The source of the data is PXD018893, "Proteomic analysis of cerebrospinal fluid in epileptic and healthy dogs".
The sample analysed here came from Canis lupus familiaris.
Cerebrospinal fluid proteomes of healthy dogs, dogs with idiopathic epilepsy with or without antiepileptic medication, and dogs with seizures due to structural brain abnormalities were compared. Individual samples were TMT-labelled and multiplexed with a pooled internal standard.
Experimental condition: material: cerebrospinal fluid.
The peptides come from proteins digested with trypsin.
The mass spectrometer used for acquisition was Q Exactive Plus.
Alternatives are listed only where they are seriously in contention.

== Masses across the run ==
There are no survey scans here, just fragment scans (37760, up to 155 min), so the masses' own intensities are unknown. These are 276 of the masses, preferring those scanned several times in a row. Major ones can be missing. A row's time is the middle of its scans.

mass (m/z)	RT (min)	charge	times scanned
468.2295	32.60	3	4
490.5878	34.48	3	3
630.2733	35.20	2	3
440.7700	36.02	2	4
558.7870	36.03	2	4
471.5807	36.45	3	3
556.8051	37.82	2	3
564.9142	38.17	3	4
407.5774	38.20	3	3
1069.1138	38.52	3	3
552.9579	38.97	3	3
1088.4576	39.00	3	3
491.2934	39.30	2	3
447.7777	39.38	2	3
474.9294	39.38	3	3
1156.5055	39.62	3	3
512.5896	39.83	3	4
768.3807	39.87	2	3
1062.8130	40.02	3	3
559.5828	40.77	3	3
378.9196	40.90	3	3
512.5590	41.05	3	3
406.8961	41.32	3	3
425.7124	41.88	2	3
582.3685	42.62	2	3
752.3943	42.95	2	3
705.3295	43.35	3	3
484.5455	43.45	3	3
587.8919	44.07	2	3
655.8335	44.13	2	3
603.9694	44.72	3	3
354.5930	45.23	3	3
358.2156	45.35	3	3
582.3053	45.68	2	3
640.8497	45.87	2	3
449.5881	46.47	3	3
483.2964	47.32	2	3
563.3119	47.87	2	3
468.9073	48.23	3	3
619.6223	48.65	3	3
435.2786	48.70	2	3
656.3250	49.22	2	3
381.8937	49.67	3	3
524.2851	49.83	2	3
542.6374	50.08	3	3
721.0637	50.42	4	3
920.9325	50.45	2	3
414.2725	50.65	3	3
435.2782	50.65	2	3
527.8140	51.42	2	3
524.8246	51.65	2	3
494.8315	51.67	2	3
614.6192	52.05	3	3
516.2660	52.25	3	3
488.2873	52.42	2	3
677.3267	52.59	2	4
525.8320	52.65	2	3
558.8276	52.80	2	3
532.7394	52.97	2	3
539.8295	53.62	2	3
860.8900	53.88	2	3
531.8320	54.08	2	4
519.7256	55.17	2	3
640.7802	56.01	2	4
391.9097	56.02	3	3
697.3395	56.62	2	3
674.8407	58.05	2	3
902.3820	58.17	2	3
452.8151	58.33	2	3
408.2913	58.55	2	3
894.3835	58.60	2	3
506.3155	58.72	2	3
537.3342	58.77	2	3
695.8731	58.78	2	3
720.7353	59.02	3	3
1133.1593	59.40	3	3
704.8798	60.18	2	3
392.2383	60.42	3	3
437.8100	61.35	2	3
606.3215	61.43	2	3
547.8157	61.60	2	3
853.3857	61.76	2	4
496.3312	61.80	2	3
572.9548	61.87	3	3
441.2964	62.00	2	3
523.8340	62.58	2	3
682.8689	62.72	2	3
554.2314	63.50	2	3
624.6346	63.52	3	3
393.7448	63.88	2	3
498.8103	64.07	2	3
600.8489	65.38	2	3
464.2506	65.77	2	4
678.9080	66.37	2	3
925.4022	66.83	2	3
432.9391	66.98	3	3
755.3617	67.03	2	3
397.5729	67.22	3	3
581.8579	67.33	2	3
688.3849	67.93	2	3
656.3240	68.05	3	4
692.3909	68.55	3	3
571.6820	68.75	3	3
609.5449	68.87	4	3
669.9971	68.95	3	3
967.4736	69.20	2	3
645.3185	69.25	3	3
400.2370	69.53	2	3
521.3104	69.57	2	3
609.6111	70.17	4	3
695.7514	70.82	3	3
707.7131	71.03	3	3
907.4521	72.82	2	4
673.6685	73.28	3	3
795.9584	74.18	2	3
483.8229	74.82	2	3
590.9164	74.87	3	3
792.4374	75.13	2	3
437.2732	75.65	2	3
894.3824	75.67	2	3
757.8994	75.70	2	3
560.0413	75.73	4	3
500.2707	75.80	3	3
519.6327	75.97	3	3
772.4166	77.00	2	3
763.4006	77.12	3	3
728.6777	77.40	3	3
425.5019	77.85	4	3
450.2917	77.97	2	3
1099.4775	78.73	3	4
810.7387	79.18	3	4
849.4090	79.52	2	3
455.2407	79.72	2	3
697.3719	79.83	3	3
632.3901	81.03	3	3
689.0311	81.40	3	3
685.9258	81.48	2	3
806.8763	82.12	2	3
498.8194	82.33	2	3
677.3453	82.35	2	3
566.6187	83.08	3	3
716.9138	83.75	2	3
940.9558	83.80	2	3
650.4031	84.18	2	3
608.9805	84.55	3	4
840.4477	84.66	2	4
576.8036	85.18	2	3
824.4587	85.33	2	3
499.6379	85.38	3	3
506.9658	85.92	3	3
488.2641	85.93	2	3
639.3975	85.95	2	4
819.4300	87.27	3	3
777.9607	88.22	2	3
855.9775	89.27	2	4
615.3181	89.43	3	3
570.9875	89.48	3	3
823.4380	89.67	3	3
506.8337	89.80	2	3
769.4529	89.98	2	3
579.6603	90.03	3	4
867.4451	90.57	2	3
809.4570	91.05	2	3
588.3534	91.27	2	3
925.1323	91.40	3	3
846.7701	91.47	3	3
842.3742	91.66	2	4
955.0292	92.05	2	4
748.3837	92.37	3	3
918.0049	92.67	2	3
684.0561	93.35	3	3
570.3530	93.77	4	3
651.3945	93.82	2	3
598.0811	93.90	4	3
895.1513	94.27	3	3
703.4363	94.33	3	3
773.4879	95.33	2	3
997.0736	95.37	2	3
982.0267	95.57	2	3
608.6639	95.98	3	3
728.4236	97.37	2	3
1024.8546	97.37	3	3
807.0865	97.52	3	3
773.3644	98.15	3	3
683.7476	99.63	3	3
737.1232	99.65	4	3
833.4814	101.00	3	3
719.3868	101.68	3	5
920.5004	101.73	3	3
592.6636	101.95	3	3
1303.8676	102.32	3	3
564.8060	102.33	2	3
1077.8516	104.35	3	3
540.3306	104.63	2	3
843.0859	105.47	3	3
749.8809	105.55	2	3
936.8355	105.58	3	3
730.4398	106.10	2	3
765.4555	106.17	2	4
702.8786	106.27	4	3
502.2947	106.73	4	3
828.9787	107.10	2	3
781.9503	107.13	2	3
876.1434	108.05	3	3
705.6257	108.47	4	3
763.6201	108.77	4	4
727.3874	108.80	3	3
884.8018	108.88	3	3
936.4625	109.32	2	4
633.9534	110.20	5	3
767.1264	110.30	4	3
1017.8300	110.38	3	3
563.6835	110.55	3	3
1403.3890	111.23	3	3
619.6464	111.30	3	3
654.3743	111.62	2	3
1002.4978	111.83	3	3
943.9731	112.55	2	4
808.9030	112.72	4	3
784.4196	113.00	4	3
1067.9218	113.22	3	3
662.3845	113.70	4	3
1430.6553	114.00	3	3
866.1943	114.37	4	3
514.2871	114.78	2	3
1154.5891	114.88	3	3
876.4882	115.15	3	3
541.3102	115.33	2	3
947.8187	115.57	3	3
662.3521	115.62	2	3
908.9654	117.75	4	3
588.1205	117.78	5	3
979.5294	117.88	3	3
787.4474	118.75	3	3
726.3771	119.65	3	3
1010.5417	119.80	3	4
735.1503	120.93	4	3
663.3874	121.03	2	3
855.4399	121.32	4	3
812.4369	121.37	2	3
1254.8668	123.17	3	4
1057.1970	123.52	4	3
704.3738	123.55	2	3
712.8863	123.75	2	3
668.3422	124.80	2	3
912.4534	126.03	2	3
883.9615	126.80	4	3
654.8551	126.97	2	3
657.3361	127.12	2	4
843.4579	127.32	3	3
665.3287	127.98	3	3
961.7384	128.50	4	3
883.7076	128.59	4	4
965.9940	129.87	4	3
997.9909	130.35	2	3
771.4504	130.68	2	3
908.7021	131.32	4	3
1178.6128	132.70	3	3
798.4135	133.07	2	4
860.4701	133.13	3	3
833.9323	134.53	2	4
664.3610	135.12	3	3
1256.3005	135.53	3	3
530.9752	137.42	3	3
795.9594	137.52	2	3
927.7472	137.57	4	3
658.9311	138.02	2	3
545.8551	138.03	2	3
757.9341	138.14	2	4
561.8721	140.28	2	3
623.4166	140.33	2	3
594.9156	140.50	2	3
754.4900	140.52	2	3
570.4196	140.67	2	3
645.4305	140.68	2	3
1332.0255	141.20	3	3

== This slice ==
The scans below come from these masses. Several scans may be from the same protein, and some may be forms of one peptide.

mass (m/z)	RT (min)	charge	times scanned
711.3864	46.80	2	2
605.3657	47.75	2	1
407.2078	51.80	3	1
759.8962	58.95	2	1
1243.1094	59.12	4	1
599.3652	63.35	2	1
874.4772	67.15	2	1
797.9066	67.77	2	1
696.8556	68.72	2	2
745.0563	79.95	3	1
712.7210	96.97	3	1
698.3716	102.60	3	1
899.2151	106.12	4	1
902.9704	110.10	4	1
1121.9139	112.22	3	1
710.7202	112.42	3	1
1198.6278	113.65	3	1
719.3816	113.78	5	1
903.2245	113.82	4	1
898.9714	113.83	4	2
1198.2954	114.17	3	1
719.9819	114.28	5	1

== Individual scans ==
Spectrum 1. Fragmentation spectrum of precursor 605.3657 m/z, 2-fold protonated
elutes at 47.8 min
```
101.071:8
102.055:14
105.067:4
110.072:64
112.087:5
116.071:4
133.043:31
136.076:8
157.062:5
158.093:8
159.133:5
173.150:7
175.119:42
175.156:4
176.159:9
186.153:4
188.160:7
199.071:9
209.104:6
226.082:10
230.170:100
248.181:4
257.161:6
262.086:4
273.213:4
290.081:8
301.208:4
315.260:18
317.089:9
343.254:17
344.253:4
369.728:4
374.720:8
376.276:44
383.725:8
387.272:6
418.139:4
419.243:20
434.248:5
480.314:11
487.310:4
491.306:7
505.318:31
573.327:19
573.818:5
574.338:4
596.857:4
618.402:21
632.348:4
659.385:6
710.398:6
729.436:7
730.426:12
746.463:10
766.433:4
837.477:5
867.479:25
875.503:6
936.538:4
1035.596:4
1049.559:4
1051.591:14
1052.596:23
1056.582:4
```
Proposed peptide: (+229.16)-IHASQAVVR 99%
Annotation: 101.071: imm(Q) | 110.072: imm(H) | 112.087: imm(R-NH3) | 158.093: y1-NH3 | 175.119: y1 | 230.170: cleaved tag | 257.161: y2-NH3 | 315.260: a1 | 343.254: b1 | 374.720: b5-H2O(2+) | 383.725: b5(2+) | 419.243: b6(2+) | 434.248: y8(2+) | 480.314: b2 | 596.857: precursor-NH3(2+) | 659.385: y6 | 730.426: y7 | 766.433: b5 | 837.477: b6 | 867.479: y8 | 936.538: b7

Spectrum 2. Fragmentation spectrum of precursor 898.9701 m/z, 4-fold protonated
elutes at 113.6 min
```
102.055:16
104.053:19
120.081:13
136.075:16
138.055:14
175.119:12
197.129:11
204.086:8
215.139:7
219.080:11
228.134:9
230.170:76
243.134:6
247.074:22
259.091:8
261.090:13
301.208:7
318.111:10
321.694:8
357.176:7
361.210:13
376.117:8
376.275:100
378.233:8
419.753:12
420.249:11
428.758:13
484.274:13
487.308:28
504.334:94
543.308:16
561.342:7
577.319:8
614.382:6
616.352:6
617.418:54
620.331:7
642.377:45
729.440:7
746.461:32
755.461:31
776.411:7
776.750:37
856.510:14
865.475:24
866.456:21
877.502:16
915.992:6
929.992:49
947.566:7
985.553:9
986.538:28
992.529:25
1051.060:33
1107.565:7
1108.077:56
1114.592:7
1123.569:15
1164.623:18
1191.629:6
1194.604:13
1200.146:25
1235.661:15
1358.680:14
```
Proposed peptide: (+229.16)-AGQGVLTEEEEK(+229.16)ELENLAAMDMELQK(+229.16) 99%
Annotation: 102.055: imm(E) | 104.053: imm(M) | 197.129: internal-LT-H2O | 215.139: internal-LT | 219.080: internal-MD-CO | 228.134: internal-NL | 230.170: cleaved tag | 243.134: internal-EL | 247.074: internal-MD | 259.091: internal-EE | 261.090: internal-ME | 301.208: b1 | 318.111: internal-AMD | 357.176: internal-LEN | 376.117: internal-DME | 376.275: y1 | 487.308: y2-NH3 | 504.334: y2 | 543.308: b4 | 614.382: a5 | 616.352: internal-EEK(+229.16) | 617.418: y3 | 642.377: b5 | 729.440: y4-NH3 | 746.461: y4 | 755.461: b6 | 856.510: b7 | 865.475: b12(2+) | 877.502: y5 | 929.992: b13(2+) | 985.553: b8 | 986.538: b14(2+) | 992.529: y6 | 1051.060: b15(2+) | 1108.077: b16(2+) | 1114.592: b9 | 1123.569: y7 | 1164.623: b17(2+) | 1191.629: b18-NH3(2+) | 1194.604: y8 | 1200.146: b18(2+) | 1235.661: b19(2+) | 1358.680: b21(2+)

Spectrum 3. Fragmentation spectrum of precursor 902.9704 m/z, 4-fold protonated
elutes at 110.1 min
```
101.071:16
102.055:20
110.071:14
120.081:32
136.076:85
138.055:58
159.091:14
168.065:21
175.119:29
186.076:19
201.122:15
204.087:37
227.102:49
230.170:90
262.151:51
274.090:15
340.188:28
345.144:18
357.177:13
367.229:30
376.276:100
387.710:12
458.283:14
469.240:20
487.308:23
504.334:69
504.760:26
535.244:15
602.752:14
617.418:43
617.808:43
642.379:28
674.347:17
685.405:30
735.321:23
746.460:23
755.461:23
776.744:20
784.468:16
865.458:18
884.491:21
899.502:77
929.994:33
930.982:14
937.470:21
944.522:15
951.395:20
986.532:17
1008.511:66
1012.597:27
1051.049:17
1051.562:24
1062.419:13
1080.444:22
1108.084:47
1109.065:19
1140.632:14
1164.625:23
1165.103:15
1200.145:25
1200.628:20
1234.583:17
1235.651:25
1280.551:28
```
Compared with scan 2, this peptide measures about 16.00 Da heavier. The peaks in common include scan 2's b16(2+), b17(2+), b18(2+), b19(2+), y1, y2, y3 and y4. Shifted by that mass: scan 2's y6 to 1008.511.
Proposed peptide: (+229.16)-AGQGVLTEEEEK(+229.16)ELENLAAMDM(+15.99)ELQK(+229.16) 80%; (+229.16)-AGQGVLTEEEEK(+229.16)ELENLAAM(+15.99)DMELQK(+229.16) 20%
Annotation (best match): 101.071: imm(Q) | 102.055: imm(E) | 230.170: cleaved tag | 357.177: internal-LEN | 376.276: y1 | 487.308: y2-NH3 | 504.334: y2 | 504.760: y6(2+) | 617.418: y3 | 642.379: b5 | 746.460: y4 | 755.461: b6 | 865.458: b12(2+) | 929.994: b13(2+) | 944.522: y6-CH4SO | 986.532: b14(2+) | 1008.511: y6 | 1051.049: b15(2+) | 1108.084: b16(2+) | 1164.625: b17(2+) | 1200.145: b18(2+) | 1235.651: b19(2+)

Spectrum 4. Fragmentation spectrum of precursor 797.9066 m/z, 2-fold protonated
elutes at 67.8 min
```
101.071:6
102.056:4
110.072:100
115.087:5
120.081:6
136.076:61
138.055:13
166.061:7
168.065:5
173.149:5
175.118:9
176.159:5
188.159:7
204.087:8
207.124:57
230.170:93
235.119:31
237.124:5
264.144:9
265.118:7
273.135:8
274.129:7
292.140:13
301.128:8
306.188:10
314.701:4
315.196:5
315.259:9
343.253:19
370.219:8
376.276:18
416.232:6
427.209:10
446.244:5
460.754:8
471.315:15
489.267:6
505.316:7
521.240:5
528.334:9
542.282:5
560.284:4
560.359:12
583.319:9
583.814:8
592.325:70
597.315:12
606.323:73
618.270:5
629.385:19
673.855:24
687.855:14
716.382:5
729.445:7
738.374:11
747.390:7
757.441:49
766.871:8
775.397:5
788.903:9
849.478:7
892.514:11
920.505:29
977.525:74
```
Proposed peptide: (+229.16)-LQGTQYGPHYTT 99%
Annotation: 101.071: imm(Q) | 102.056: y1-H2O | 110.072: imm(H) | 136.076: imm(Y) | 207.124: internal-PH-CO | 230.170: cleaved tag | 235.119: internal-PH | 237.124: internal-YT-CO | 265.118: internal-YT | 273.135: internal-HY-CO | 292.140: internal-GPH | 301.128: internal-HY | 315.259: a1 | 343.253: b1 | 471.315: b2 | 521.240: y4 | 528.334: b3 | 597.315: b9-H2O(2+) | 606.323: b9(2+) | 618.270: y11-NH3(2+) | 629.385: b4 | 687.855: b10(2+) | 729.445: a5 | 738.374: b11(2+) | 757.441: b5 | 788.903: precursor-H2O(2+) | 892.514: a6 | 920.505: b6 | 977.525: b7

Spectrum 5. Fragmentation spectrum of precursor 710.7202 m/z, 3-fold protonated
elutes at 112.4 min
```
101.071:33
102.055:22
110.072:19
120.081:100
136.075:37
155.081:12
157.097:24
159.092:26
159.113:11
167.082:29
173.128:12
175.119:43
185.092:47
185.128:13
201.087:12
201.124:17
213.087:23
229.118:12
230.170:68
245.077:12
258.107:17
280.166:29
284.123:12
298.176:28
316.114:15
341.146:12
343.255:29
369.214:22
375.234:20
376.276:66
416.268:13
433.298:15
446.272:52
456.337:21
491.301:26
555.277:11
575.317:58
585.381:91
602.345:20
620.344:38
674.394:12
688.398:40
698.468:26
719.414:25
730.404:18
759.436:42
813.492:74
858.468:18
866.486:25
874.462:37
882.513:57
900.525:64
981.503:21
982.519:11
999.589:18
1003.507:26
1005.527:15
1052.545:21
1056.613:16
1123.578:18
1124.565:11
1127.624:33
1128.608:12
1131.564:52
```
Proposed peptide: (+229.16)-LLEIDSVGAEDALEASLR 99%
Annotation: 102.055: imm(E) | 157.097: internal-VG | 173.128: internal-SL-CO | 175.119: y1 | 185.128: internal-AL | 201.087: internal-AE | 201.124: internal-SL | 229.118: internal-ID | 230.170: cleaved tag | 245.077: internal-ED | 258.107: internal-GAE | 316.114: internal-AED | 343.255: b1 | 375.234: y3 | 446.272: y4 | 456.337: b2 | 575.317: y5 | 585.381: b3 | 688.398: y6 | 698.468: b4 | 759.436: y7 | 813.492: b5 | 874.462: y8 | 882.513: b6-H2O | 900.525: b6 | 999.589: b7 | 1003.507: y9 | 1056.613: b8 | 1131.564: y11

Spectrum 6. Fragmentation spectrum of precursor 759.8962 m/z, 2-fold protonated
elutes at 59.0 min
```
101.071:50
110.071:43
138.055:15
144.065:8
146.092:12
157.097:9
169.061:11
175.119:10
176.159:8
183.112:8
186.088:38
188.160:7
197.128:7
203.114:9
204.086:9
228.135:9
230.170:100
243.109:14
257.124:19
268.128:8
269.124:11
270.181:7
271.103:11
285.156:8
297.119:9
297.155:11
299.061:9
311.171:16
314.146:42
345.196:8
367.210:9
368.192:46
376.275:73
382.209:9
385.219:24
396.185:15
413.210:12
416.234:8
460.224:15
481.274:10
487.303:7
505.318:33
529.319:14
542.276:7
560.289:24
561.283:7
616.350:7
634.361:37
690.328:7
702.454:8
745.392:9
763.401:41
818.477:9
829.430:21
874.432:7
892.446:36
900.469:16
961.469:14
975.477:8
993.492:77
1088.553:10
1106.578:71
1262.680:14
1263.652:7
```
Proposed peptide: AGQGVLTEEEEK(+229.16) 99%
Annotation: 101.071: a2 | 157.097: internal-GV | 186.088: internal-GQ | 230.170: cleaved tag | 243.109: internal-GQG | 257.124: b3 | 270.181: internal-GVL | 285.156: internal-QGV | 297.119: b4-NH3 | 314.146: b4 | 376.275: y1 | 385.219: a5 | 396.185: b5-NH3 | 413.210: b5 | 487.303: y2-H2O | 505.318: y2 | 616.350: y3-H2O | 634.361: y3 | 745.392: y4-H2O | 763.401: y4 | 874.432: y5-H2O | 892.446: y5 | 975.477: y6-H2O | 993.492: y6 | 1106.578: y7

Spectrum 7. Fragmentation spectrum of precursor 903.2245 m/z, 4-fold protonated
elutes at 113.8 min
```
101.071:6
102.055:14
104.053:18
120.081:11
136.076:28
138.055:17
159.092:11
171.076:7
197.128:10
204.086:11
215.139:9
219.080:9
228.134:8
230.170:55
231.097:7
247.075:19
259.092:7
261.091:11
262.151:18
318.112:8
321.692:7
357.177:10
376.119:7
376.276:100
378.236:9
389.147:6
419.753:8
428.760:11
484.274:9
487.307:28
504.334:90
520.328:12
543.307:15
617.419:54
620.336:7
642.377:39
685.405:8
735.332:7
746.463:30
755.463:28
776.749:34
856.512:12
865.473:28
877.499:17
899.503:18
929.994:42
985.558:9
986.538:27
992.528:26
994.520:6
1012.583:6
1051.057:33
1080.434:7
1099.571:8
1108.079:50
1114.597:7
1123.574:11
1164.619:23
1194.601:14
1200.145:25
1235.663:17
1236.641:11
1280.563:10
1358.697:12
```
Proposed peptide: (+229.16)-AGQGVLTEEEEK(+229.16)ELENLAAM(+15.99)DMELQK(+229.16) selected as M+1 99%
Annotation: 101.071: imm(Q) | 102.055: imm(E) | 104.053: imm(M) | 197.128: internal-LT-H2O | 215.139: internal-LT | 219.080: internal-AM(+15.99) | 228.134: internal-NL | 230.170: cleaved tag | 231.097: internal-TE | 247.075: internal-DM | 259.092: internal-EE | 261.091: internal-ME | 357.177: internal-LEN | 376.119: internal-DME | 376.276: y1 | 487.307: y2-NH3 | 504.334: y2 | 543.307: b4 | 617.419: y3 | 642.377: b5 | 746.463: y4 | 755.463: b6 | 856.512: b7 | 865.473: b12(2+) | 877.499: y5 | 929.994: b13(2+) | 985.558: b8 | 986.538: b14(2+) | 992.528: y6 | 1051.057: b15(2+) | 1099.571: b16-NH3(2+) | 1108.079: b16(2+) | 1114.597: b9 | 1164.619: b17(2+) | 1200.145: b18(2+) | 1235.663: b19(2+)

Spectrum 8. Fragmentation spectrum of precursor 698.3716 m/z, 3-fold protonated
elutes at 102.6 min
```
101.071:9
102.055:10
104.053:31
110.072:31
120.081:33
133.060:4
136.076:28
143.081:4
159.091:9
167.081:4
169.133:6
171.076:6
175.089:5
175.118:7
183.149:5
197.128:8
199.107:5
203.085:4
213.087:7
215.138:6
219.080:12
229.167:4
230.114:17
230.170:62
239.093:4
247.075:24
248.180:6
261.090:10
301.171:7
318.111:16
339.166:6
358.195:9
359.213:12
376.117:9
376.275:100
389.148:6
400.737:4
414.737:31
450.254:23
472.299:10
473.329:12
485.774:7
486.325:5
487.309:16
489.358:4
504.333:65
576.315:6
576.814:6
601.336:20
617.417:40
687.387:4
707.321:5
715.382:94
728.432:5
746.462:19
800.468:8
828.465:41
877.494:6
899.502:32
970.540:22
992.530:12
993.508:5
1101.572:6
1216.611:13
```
Compared with scan 2, the neutral mass is about 1499.76 Da lighter. Recurring here: that scan's y1, y2, y3, y4, y5 and y6.
Proposed peptide: (+229.16)-ELENLAAMDMELQK(+229.16) 99%
Annotation: 101.071: imm(Q) | 102.055: imm(E) | 104.053: imm(M) | 143.081: internal-AA | 175.089: internal-AM-CO | 203.085: internal-AM | 219.080: internal-MD-CO | 230.170: cleaved tag | 247.075: internal-MD | 261.090: internal-ME | 318.111: internal-AMD | 359.213: b1 | 376.117: internal-DME | 376.275: y1 | 389.148: internal-AAMD | 472.299: b2 | 486.325: y2-H2O | 487.309: y2-NH3 | 504.333: y2 | 601.336: b3 | 617.417: y3 | 687.387: a4 | 715.382: b4 | 746.462: y4 | 800.468: a5 | 828.465: b5 | 877.494: y5 | 899.502: b6 | 970.540: b7 | 992.530: y6 | 1101.572: b8 | 1216.611: b9

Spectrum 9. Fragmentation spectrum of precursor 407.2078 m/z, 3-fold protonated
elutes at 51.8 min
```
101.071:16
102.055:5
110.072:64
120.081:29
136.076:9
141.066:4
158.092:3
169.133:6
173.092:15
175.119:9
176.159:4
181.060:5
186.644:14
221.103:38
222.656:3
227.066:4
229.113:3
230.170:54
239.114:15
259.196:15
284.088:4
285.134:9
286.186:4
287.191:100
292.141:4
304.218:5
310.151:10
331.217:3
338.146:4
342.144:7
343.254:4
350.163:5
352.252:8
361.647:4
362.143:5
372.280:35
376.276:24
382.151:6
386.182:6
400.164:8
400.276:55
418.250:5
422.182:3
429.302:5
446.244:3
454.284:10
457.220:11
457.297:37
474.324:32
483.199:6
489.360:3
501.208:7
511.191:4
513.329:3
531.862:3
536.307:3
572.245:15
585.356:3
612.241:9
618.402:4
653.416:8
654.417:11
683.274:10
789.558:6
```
Proposed peptide: unassigned

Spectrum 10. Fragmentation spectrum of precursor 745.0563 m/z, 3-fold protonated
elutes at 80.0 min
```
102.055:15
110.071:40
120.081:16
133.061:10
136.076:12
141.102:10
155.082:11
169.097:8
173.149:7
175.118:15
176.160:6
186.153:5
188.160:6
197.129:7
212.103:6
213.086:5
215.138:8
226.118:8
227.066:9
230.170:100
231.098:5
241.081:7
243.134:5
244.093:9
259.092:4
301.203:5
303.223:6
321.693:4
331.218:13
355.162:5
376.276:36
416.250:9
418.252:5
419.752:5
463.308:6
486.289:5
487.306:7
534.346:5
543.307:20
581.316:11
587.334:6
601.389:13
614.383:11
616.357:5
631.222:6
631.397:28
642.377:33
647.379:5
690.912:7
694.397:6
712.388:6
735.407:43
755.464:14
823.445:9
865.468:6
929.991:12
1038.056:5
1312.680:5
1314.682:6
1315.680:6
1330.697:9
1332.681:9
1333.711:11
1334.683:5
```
Against scan 2, the neutral mass is about 1359.70 Da lighter. Recurring here: scan 2's b1, b4, b5, b6, b12(2+) and b13(2+).
Proposed peptide: (+229.16)-AGQGVLTEEEEK(+229.16)ELEN 99%
Annotation: 102.055: imm(E) | 133.061: y1 | 230.170: cleaved tag | 244.093: y2-H2O | 301.203: b1 | 486.289: b3 | 543.307: b4 | 614.383: a5 | 642.377: b5 | 755.464: b6 | 865.468: b12(2+) | 929.991: b13(2+)

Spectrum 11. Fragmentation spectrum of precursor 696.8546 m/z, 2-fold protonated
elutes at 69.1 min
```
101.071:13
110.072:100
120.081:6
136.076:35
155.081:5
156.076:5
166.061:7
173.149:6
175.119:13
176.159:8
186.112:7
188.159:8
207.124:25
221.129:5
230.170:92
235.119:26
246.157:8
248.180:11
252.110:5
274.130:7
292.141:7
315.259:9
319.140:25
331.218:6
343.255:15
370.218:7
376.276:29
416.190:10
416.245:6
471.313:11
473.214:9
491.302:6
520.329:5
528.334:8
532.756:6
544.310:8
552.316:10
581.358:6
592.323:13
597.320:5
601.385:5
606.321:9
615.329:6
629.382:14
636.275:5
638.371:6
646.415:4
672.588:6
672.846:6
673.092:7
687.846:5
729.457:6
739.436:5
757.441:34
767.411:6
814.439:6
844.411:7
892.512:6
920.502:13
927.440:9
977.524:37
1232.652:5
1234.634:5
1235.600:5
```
Against scan 4, this peptide measures about 202.10 Da lighter. Recurring here: scan 4's b1, b2, b3, b4, b5, b6, b7 and b9(2+). Shifted by that mass: scan 4's y4 to 319.140 (y2 here).
Proposed peptide: (+229.16)-LQGTQYGPHY 90%
Annotation: 101.071: imm(Q) | 110.072: imm(H) | 136.076: imm(Y) | 155.081: internal-GP | 207.124: internal-PH-CO | 230.170: cleaved tag | 235.119: internal-PH | 292.141: internal-GPH | 315.259: a1 | 319.140: y2 | 343.255: b1 | 416.190: y3 | 471.313: b2 | 473.214: y4 | 528.334: b3 | 597.320: b9-H2O(2+) | 601.385: a4 | 606.321: b9(2+) | 629.382: b4 | 636.275: y5 | 739.436: b5-H2O | 757.441: b5 | 892.512: a6 | 920.502: b6 | 977.524: b7

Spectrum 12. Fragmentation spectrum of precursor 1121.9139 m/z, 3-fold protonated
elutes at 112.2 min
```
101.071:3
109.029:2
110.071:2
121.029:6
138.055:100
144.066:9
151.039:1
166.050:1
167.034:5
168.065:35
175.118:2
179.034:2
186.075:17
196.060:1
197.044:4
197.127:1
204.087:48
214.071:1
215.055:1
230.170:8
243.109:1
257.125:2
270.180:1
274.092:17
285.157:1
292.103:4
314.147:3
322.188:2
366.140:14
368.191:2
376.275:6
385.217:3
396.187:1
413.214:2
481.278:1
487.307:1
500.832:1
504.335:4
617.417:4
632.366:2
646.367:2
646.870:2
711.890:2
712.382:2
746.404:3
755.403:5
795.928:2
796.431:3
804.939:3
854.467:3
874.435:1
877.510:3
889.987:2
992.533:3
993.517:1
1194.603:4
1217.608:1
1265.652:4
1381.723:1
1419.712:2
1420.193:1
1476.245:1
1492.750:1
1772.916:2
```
Compared with scan 2, this peptide measures about 229.13 Da lighter. Recurring here: scan 2's y1, y2, y3, y5, y6 and y8. Shifted by that mass, divided by the ion's charge: that scan's b16(2+) to 993.517.
Proposed peptide: AGQGVLTEEEEK(+229.16)ELENLAAMDMELQK(+229.16) 90%
Annotation: 101.071: a2 | 230.170: cleaved tag | 257.125: b3 | 314.147: b4 | 376.275: y1 | 385.217: a5 | 396.187: b5-NH3 | 413.214: b5 | 487.307: y2-NH3 | 504.335: y2 | 617.417: y3 | 877.510: y5 | 992.533: y6 | 993.517: b16(2+) | 1194.603: y8 | 1265.652: y9 | 1419.712: y20(2+) | 1476.245: y21(2+) | 1492.750: y11

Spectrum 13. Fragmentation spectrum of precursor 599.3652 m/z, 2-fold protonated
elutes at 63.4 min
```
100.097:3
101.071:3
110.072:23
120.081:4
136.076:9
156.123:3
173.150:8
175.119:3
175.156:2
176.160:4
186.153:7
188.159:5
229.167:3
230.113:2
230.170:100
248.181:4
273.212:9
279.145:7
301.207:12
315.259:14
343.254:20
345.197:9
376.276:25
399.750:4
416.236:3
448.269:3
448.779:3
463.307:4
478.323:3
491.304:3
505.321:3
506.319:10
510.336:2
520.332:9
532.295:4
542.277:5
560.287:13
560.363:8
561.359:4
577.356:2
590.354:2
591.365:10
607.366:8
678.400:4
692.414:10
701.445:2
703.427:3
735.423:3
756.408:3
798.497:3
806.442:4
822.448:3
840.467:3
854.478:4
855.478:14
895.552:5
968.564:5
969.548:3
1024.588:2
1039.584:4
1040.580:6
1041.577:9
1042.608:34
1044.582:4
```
Proposed peptide: (+229.16)-LTYAGSK(+229.16) 65%; (+229.16)-LYTAGSK(+229.16) 30%
Annotation (best match): 136.076: imm(Y) | 230.170: cleaved tag | 315.259: a1 | 343.254: b1 | 376.276: y1 | 463.307: y2 | 520.332: y3 | 590.354: precursor-H2O(2+) | 591.365: y4 | 607.366: b3 | 678.400: b4 | 735.423: b5 | 822.448: b6 | 855.478: y6

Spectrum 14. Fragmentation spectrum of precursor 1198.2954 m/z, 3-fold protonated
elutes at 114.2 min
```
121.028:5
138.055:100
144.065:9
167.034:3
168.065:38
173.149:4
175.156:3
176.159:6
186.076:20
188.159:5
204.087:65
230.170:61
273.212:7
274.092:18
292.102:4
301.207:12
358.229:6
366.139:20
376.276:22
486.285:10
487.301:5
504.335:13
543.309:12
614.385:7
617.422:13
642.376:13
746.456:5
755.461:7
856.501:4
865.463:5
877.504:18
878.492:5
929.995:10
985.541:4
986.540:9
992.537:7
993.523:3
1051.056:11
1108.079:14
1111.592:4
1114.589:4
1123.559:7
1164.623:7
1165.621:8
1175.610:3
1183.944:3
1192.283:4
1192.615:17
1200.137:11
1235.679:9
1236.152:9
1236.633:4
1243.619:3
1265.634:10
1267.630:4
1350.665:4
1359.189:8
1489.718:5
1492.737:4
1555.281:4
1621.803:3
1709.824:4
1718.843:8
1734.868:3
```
The same neutral mass as scan 2, at another charge. The peaks in common include scan 2's b19(2+), y1, y2, y3, y4, y5, y6 and y7.
Proposed peptide: (+229.16)-AGQGVLTEEEEK(+229.16)ELENLAAMDMELQK(+229.16) 99%
Annotation: 230.170: cleaved tag | 273.212: a1 | 301.207: b1 | 358.229: b2 | 376.276: y1 | 486.285: b3 | 487.301: y2-NH3 | 504.335: y2 | 543.309: b4 | 614.385: a5 | 617.422: y3 | 642.376: b5 | 746.456: y4 | 755.461: b6 | 856.501: b7 | 865.463: b12(2+) | 877.504: y5 | 929.995: b13(2+) | 985.541: b8 | 986.540: b14(2+) | 992.537: y6 | 1051.056: b15(2+) | 1108.079: b16(2+) | 1114.589: b9 | 1123.559: y7 | 1164.623: b17(2+) | 1175.610: y16(2+) | 1192.283: precursor-H2O(3+) | 1192.615: precursor-NH3(3+) | 1200.137: b18(2+) | 1235.679: b19(2+) | 1243.619: b10 | 1265.634: y9 | 1621.803: y12 | 1734.868: y13

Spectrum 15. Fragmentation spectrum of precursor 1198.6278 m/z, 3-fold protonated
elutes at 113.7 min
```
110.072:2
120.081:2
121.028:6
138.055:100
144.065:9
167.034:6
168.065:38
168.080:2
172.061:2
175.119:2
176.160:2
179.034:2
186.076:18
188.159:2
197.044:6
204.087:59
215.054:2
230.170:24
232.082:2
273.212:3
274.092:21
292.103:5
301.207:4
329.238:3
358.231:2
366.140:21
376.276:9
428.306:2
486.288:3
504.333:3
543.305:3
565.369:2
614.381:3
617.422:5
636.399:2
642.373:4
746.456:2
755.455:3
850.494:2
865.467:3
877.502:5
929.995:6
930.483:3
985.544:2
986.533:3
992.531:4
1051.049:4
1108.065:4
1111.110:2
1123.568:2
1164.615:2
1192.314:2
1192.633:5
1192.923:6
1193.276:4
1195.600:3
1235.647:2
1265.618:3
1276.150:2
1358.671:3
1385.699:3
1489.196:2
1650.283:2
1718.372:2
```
Proposed peptide: (+229.16)-AGQGVLTEEEEK(+229.16)ELENLAAMDMELQK(+229.16) selected as M+1 99%
Annotation: 230.170: cleaved tag | 273.212: a1 | 301.207: b1 | 358.231: b2 | 376.276: y1 | 486.288: b3 | 504.333: y2 | 543.305: b4 | 614.381: a5 | 617.422: y3 | 642.373: b5 | 746.456: y4 | 755.455: b6 | 865.467: b12(2+) | 877.502: y5 | 929.995: b13(2+) | 985.544: b8 | 986.533: b14(2+) | 992.531: y6 | 1051.049: b15(2+) | 1108.065: b16(2+) | 1111.110: y15(2+) | 1123.568: y7 | 1164.615: b17(2+) | 1192.314: precursor-H2O(3+) | 1192.633: precursor-NH3(3+) | 1235.647: b19(2+) | 1265.618: y9 | 1358.671: b21(2+)

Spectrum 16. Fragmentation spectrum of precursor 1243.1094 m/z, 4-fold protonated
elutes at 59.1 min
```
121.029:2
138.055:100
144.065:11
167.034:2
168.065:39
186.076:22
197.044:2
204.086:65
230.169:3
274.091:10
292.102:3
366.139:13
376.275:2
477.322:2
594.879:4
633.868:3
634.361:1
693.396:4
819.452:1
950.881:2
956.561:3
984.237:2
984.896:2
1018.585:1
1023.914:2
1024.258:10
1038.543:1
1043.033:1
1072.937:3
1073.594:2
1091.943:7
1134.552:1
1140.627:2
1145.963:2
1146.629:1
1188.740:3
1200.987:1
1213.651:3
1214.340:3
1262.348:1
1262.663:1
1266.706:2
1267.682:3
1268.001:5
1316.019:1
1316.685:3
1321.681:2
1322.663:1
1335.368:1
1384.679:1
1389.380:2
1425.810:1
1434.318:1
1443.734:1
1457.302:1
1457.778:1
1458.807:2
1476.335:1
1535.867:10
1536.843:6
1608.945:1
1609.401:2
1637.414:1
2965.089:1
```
Proposed peptide: no peptide assigned

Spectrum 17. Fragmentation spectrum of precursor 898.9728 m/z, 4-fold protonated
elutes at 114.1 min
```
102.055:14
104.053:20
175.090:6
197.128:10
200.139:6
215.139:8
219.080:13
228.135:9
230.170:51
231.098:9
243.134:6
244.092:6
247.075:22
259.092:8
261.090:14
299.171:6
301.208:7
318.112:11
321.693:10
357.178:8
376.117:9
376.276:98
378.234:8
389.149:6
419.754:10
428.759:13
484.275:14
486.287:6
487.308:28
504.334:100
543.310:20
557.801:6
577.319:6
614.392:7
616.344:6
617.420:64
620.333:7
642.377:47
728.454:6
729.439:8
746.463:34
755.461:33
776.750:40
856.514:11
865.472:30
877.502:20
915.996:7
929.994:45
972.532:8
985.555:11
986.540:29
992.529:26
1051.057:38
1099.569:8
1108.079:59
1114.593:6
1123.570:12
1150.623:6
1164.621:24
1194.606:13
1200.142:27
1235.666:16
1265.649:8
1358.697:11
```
Same neutral mass as scan 14, in a different charge state and at about the same time. Shared peaks include scan 14's y1, y2, y3, y4, y5, y6, y7 and y9.
Proposed peptide: (+229.16)-AGQGVLTEEEEK(+229.16)ELENLAAMDMELQK(+229.16) 99%
Annotation: 102.055: imm(E) | 104.053: imm(M) | 197.128: internal-LT-H2O | 200.139: internal-NL-CO | 215.139: internal-LT | 219.080: internal-MD-CO | 228.135: internal-NL | 230.170: cleaved tag | 231.098: internal-TE | 243.134: internal-EL | 244.092: internal-EN | 247.075: internal-MD | 259.092: internal-EE | 261.090: internal-ME | 299.171: internal-NLA | 301.208: b1 | 318.112: internal-AMD | 357.178: internal-LEN | 376.117: internal-DME | 376.276: y1 | 389.149: internal-AAMD | 486.287: b3 | 487.308: y2-NH3 | 504.334: y2 | 543.310: b4 | 617.420: y3 | 642.377: b5 | 728.454: y4-H2O | 729.439: y4-NH3 | 746.463: y4 | 755.461: b6 | 856.514: b7 | 865.472: b12(2+) | 877.502: y5 | 929.994: b13(2+) | 985.555: b8 | 986.540: b14(2+) | 992.529: y6 | 1051.057: b15(2+) | 1099.569: b16-NH3(2+) | 1108.079: b16(2+) | 1114.593: b9 | 1123.570: y7 | 1164.621: b17(2+) | 1194.606: y8 | 1200.142: b18(2+) | 1235.666: b19(2+) | 1265.649: y9 | 1358.697: b21(2+)

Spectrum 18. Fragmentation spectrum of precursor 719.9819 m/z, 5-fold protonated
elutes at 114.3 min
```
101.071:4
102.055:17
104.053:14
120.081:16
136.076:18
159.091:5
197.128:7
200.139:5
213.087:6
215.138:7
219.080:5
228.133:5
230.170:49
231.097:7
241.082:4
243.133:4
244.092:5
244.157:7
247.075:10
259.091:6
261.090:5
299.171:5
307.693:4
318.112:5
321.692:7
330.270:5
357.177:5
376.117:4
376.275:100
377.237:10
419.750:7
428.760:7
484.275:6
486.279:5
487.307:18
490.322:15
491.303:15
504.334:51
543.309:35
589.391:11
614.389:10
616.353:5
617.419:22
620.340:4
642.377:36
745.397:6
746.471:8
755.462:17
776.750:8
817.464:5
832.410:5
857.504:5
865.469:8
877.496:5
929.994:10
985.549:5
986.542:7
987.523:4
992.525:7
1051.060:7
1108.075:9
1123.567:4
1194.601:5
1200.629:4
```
Proposed peptide: (+229.16)-AGQGVLTEEEEK(+229.16)ELENLAAMDMELQK(+229.16) selected as M+3 98%
Annotation: 101.071: imm(Q) | 102.055: imm(E) | 104.053: imm(M) | 197.128: internal-LT-H2O | 200.139: internal-NL-CO | 213.087: internal-TE-H2O | 215.138: internal-LT | 219.080: internal-MD-CO | 228.133: internal-NL | 230.170: cleaved tag | 231.097: internal-TE | 241.082: internal-EE-H2O | 243.133: internal-EL | 244.092: internal-EN | 244.157: y2-NH3(2+) | 247.075: internal-MD | 259.091: internal-EE | 261.090: internal-ME | 299.171: internal-NLA | 318.112: internal-AMD | 357.177: internal-LEN | 376.117: internal-DME | 376.275: y1 | 486.279: b3 | 487.307: y2-NH3 | 504.334: y2 | 543.309: b4 | 616.353: internal-EEK(+229.16) | 617.419: y3 | 642.377: b5 | 745.397: internal-EEEK(+229.16) | 746.471: y4 | 755.462: b6 | 865.469: b12(2+) | 877.496: y5 | 929.994: b13(2+) | 985.549: b8 | 986.542: b14(2+) | 992.525: y6 | 1051.060: b15(2+) | 1108.075: b16(2+) | 1123.567: y7 | 1194.601: y8

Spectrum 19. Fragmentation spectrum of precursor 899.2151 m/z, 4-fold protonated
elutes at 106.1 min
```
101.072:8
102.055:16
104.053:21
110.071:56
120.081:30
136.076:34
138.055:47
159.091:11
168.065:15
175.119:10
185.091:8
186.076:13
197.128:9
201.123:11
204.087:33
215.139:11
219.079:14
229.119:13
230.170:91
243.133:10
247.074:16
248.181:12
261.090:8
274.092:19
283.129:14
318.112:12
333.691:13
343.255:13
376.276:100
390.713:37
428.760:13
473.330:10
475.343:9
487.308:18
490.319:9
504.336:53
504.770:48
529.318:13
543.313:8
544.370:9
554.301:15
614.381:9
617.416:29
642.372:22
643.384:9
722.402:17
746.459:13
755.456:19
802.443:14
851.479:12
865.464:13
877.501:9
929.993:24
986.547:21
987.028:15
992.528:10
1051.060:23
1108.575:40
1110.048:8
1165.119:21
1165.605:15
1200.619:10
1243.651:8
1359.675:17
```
Against scan 14, the neutral mass is about 0.97 Da heavier. The peaks in common include scan 14's b14(2+), b15(2+), y1, y2, y3, y4, y5 and y6. Shifted by that mass, divided by the ion's charge: scan 14's b16(2+) to 1108.575, b17(2+) to 1165.119, b18(2+) to 1200.619.
Proposed peptide: (+229.16)-AGQGVLTEEEEK(+229.16)ELEN(+0.98)LAAMDMELQK(+229.16) 95%
Annotation: 101.072: imm(Q) | 102.055: imm(E) | 104.053: imm(M) | 230.170: cleaved tag | 318.112: internal-AMD | 376.276: y1 | 487.308: y2-NH3 | 504.336: y2 | 543.313: b4 | 614.381: a5 | 617.416: y3 | 642.372: b5 | 746.459: y4 | 755.456: b6 | 865.464: b12(2+) | 877.501: y5 | 929.993: b13(2+) | 986.547: b14(2+) | 992.528: y6 | 1051.060: b15(2+) | 1108.575: b16(2+) | 1165.119: b17(2+) | 1200.619: b18(2+) | 1243.651: b10

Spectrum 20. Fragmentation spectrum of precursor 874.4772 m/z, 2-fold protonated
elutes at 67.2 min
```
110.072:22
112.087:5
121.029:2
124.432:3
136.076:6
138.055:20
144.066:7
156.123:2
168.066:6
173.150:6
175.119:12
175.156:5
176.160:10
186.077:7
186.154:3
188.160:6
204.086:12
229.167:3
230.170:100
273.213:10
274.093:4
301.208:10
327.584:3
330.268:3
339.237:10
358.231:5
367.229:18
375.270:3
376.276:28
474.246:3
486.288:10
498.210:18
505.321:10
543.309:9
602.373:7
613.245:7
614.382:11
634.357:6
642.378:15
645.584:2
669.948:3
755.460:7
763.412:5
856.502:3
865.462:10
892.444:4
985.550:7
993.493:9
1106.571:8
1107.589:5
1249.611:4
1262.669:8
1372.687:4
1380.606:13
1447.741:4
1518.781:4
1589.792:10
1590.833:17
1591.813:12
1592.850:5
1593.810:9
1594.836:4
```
Compared with scan 6, the neutral mass is about 229.16 Da heavier. Recurring here: that scan's y1, y2, y3, y4, y5, y6 and y7. Shifted by that mass: scan 6's b3 to 486.288, b4 to 543.309, b5 to 642.378.
Proposed peptide: (+229.16)-AGQGVLTEEEEK(+229.16) 99%
Annotation: 230.170: cleaved tag | 273.213: a1 | 301.208: b1 | 358.231: b2 | 376.276: y1 | 486.288: b3 | 505.321: y2 | 543.309: b4 | 614.382: a5 | 634.357: y3 | 642.378: b5 | 755.460: b6 | 763.412: y4 | 856.502: b7 | 865.462: precursor-H2O(2+) | 892.444: y5 | 985.550: b8 | 993.493: y6 | 1106.571: y7 | 1262.669: y9 | 1372.687: b11 | 1447.741: y11

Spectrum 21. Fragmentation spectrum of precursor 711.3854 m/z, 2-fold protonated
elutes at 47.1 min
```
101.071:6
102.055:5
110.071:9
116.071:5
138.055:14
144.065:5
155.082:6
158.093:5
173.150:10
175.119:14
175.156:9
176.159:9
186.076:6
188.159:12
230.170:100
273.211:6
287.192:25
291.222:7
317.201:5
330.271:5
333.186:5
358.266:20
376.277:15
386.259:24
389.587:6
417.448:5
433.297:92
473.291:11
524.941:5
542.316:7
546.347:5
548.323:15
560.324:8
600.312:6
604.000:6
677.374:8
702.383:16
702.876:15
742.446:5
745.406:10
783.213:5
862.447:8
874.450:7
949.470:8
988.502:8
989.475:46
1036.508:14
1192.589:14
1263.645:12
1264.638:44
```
Proposed peptide: (+229.16)-GVSSGQEN(+0.98)GK(+229.16) 99%
Annotation: 101.071: imm(Q) | 102.055: imm(E) | 230.170: cleaved tag | 287.192: b1 | 358.266: a2 | 376.277: y1 | 386.259: b2 | 433.297: y2 | 473.291: b3 | 542.316: b4-H2O | 548.323: y3 | 560.324: b4 | 677.374: y4 | 702.383: precursor-H2O(2+) | 702.876: precursor-NH3(2+) | 745.406: b6 | 862.447: y6 | 874.450: b7 | 949.470: y7 | 989.475: b8 | 1036.508: y8

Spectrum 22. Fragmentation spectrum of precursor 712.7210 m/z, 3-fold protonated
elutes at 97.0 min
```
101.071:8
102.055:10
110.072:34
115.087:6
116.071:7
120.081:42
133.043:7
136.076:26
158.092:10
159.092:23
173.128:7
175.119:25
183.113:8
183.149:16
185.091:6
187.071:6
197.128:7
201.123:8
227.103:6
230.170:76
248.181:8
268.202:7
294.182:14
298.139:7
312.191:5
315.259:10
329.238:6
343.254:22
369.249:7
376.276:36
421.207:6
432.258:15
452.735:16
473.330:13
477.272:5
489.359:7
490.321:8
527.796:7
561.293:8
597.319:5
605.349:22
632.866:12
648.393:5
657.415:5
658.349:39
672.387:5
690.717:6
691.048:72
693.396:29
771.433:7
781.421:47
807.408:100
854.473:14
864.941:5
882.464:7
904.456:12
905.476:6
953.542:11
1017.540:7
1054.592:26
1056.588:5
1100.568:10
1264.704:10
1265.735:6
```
Proposed peptide: none found

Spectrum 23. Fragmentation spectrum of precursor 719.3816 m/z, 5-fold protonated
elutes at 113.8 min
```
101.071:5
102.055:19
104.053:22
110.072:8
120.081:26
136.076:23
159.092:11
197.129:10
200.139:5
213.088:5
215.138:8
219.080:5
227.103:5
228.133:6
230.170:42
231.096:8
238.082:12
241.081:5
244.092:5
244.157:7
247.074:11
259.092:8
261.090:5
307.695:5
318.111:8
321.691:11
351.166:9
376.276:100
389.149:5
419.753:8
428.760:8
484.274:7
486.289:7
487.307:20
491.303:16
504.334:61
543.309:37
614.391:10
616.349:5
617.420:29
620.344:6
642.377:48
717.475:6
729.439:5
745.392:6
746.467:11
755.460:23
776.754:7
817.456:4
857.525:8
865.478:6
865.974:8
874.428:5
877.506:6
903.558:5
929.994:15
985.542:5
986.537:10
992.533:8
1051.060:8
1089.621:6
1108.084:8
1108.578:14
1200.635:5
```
Same neutral mass as scan 14, in a different charge state and at about the same time. Shared peaks include scan 14's b15(2+), b16(2+), y1, y2, y3, y4, y5 and y6.
Proposed peptide: (+229.16)-AGQGVLTEEEEK(+229.16)ELENLAAMDMELQK(+229.16) 99%
Annotation: 101.071: imm(Q) | 102.055: imm(E) | 104.053: imm(M) | 197.129: internal-LT-H2O | 200.139: internal-NL-CO | 213.088: internal-TE-H2O | 215.138: internal-LT | 219.080: internal-MD-CO | 228.133: internal-NL | 230.170: cleaved tag | 231.096: internal-TE | 241.081: internal-EE-H2O | 244.092: internal-EN | 244.157: y2-NH3(2+) | 247.074: internal-MD | 259.092: internal-EE | 261.090: internal-ME | 318.111: internal-AMD | 376.276: y1 | 389.149: internal-AAMD | 486.289: b3 | 487.307: y2-NH3 | 504.334: y2 | 543.309: b4 | 616.349: internal-EEK(+229.16) | 617.420: y3 | 642.377: b5 | 729.439: y4-NH3 | 745.392: internal-EEEK(+229.16) | 746.467: y4 | 755.460: b6 | 865.478: b12(2+) | 865.974: b12(2+) M+1 | 877.506: y5 | 929.994: b13(2+) | 985.542: b8 | 986.537: b14(2+) | 992.533: y6 | 1051.060: b15(2+) | 1108.084: b16(2+) | 1108.578: b16(2+) M+1

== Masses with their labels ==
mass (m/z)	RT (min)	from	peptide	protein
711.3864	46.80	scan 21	(+229.16)-GVSSGQEN(+0.98)GK(+229.16)	CADM4
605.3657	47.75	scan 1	(+229.16)-IHASQAVVR	CADM4
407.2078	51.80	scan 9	not assigned	-
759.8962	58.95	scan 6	AGQGVLTEEEEK(+229.16)	SHLD1
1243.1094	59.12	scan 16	not assigned	-
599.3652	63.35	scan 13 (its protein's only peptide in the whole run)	(+229.16)-LTYAGSK(+229.16) (uncertain)	Cyclin-dependent kinase 2-associated protein (A0A8C0S1D9), if the peptide is right (rests on one peptide)
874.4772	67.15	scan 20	(+229.16)-AGQGVLTEEEEK(+229.16)	SHLD1
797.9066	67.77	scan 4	(+229.16)-LQGTQYGPHYTT	SHLD1
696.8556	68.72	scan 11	(+229.16)-LQGTQYGPHY	SHLD1
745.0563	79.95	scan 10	(+229.16)-AGQGVLTEEEEK(+229.16)ELEN	SHLD1
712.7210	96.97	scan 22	not assigned	-
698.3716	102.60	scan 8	(+229.16)-ELENLAAMDMELQK(+229.16)	SHLD1
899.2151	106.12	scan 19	(+229.16)-AGQGVLTEEEEK(+229.16)ELEN(+0.98)LAAMDMELQK(+229.16)	SHLD1
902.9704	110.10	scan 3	(+229.16)-AGQGVLTEEEEK(+229.16)ELENLAAMDM(+15.99)ELQK(+229.16) (site uncertain)	SHLD1
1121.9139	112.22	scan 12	AGQGVLTEEEEK(+229.16)ELENLAAMDMELQK(+229.16)	SHLD1
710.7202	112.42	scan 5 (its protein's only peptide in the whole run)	(+229.16)-LLEIDSVGAEDALEASLR	PDGFA (rests on one peptide)
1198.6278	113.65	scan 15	(+229.16)-AGQGVLTEEEEK(+229.16)ELENLAAMDMELQK(+229.16) selected as M+1	SHLD1
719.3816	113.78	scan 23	(+229.16)-AGQGVLTEEEEK(+229.16)ELENLAAMDMELQK(+229.16)	SHLD1
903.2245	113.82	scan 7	(+229.16)-AGQGVLTEEEEK(+229.16)ELENLAAM(+15.99)DMELQK(+229.16) selected as M+1	SHLD1
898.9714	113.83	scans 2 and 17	(+229.16)-AGQGVLTEEEEK(+229.16)ELENLAAMDMELQK(+229.16)	SHLD1
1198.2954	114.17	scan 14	(+229.16)-AGQGVLTEEEEK(+229.16)ELENLAAMDMELQK(+229.16)	SHLD1
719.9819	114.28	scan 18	(+229.16)-AGQGVLTEEEEK(+229.16)ELENLAAMDMELQK(+229.16) selected as M+3	SHLD1

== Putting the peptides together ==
- Scans 1 and 21: 2 peptides of Cell adhesion molecule 4 (CADM4, A0A8C0SKP1). These scans cover residues 167-176 and 228-236 of its 405 residues.
- Scans 2, 3, 4, 6, 7, 8, 10, 11, 12, 14, 15, 17, 18, 19, 20 and 23: 6 peptides of Secretogranin-1 (SHLD1, A0A8C0QEE4). These scans cover residues 620-631 and 760-785 of its 796 residues.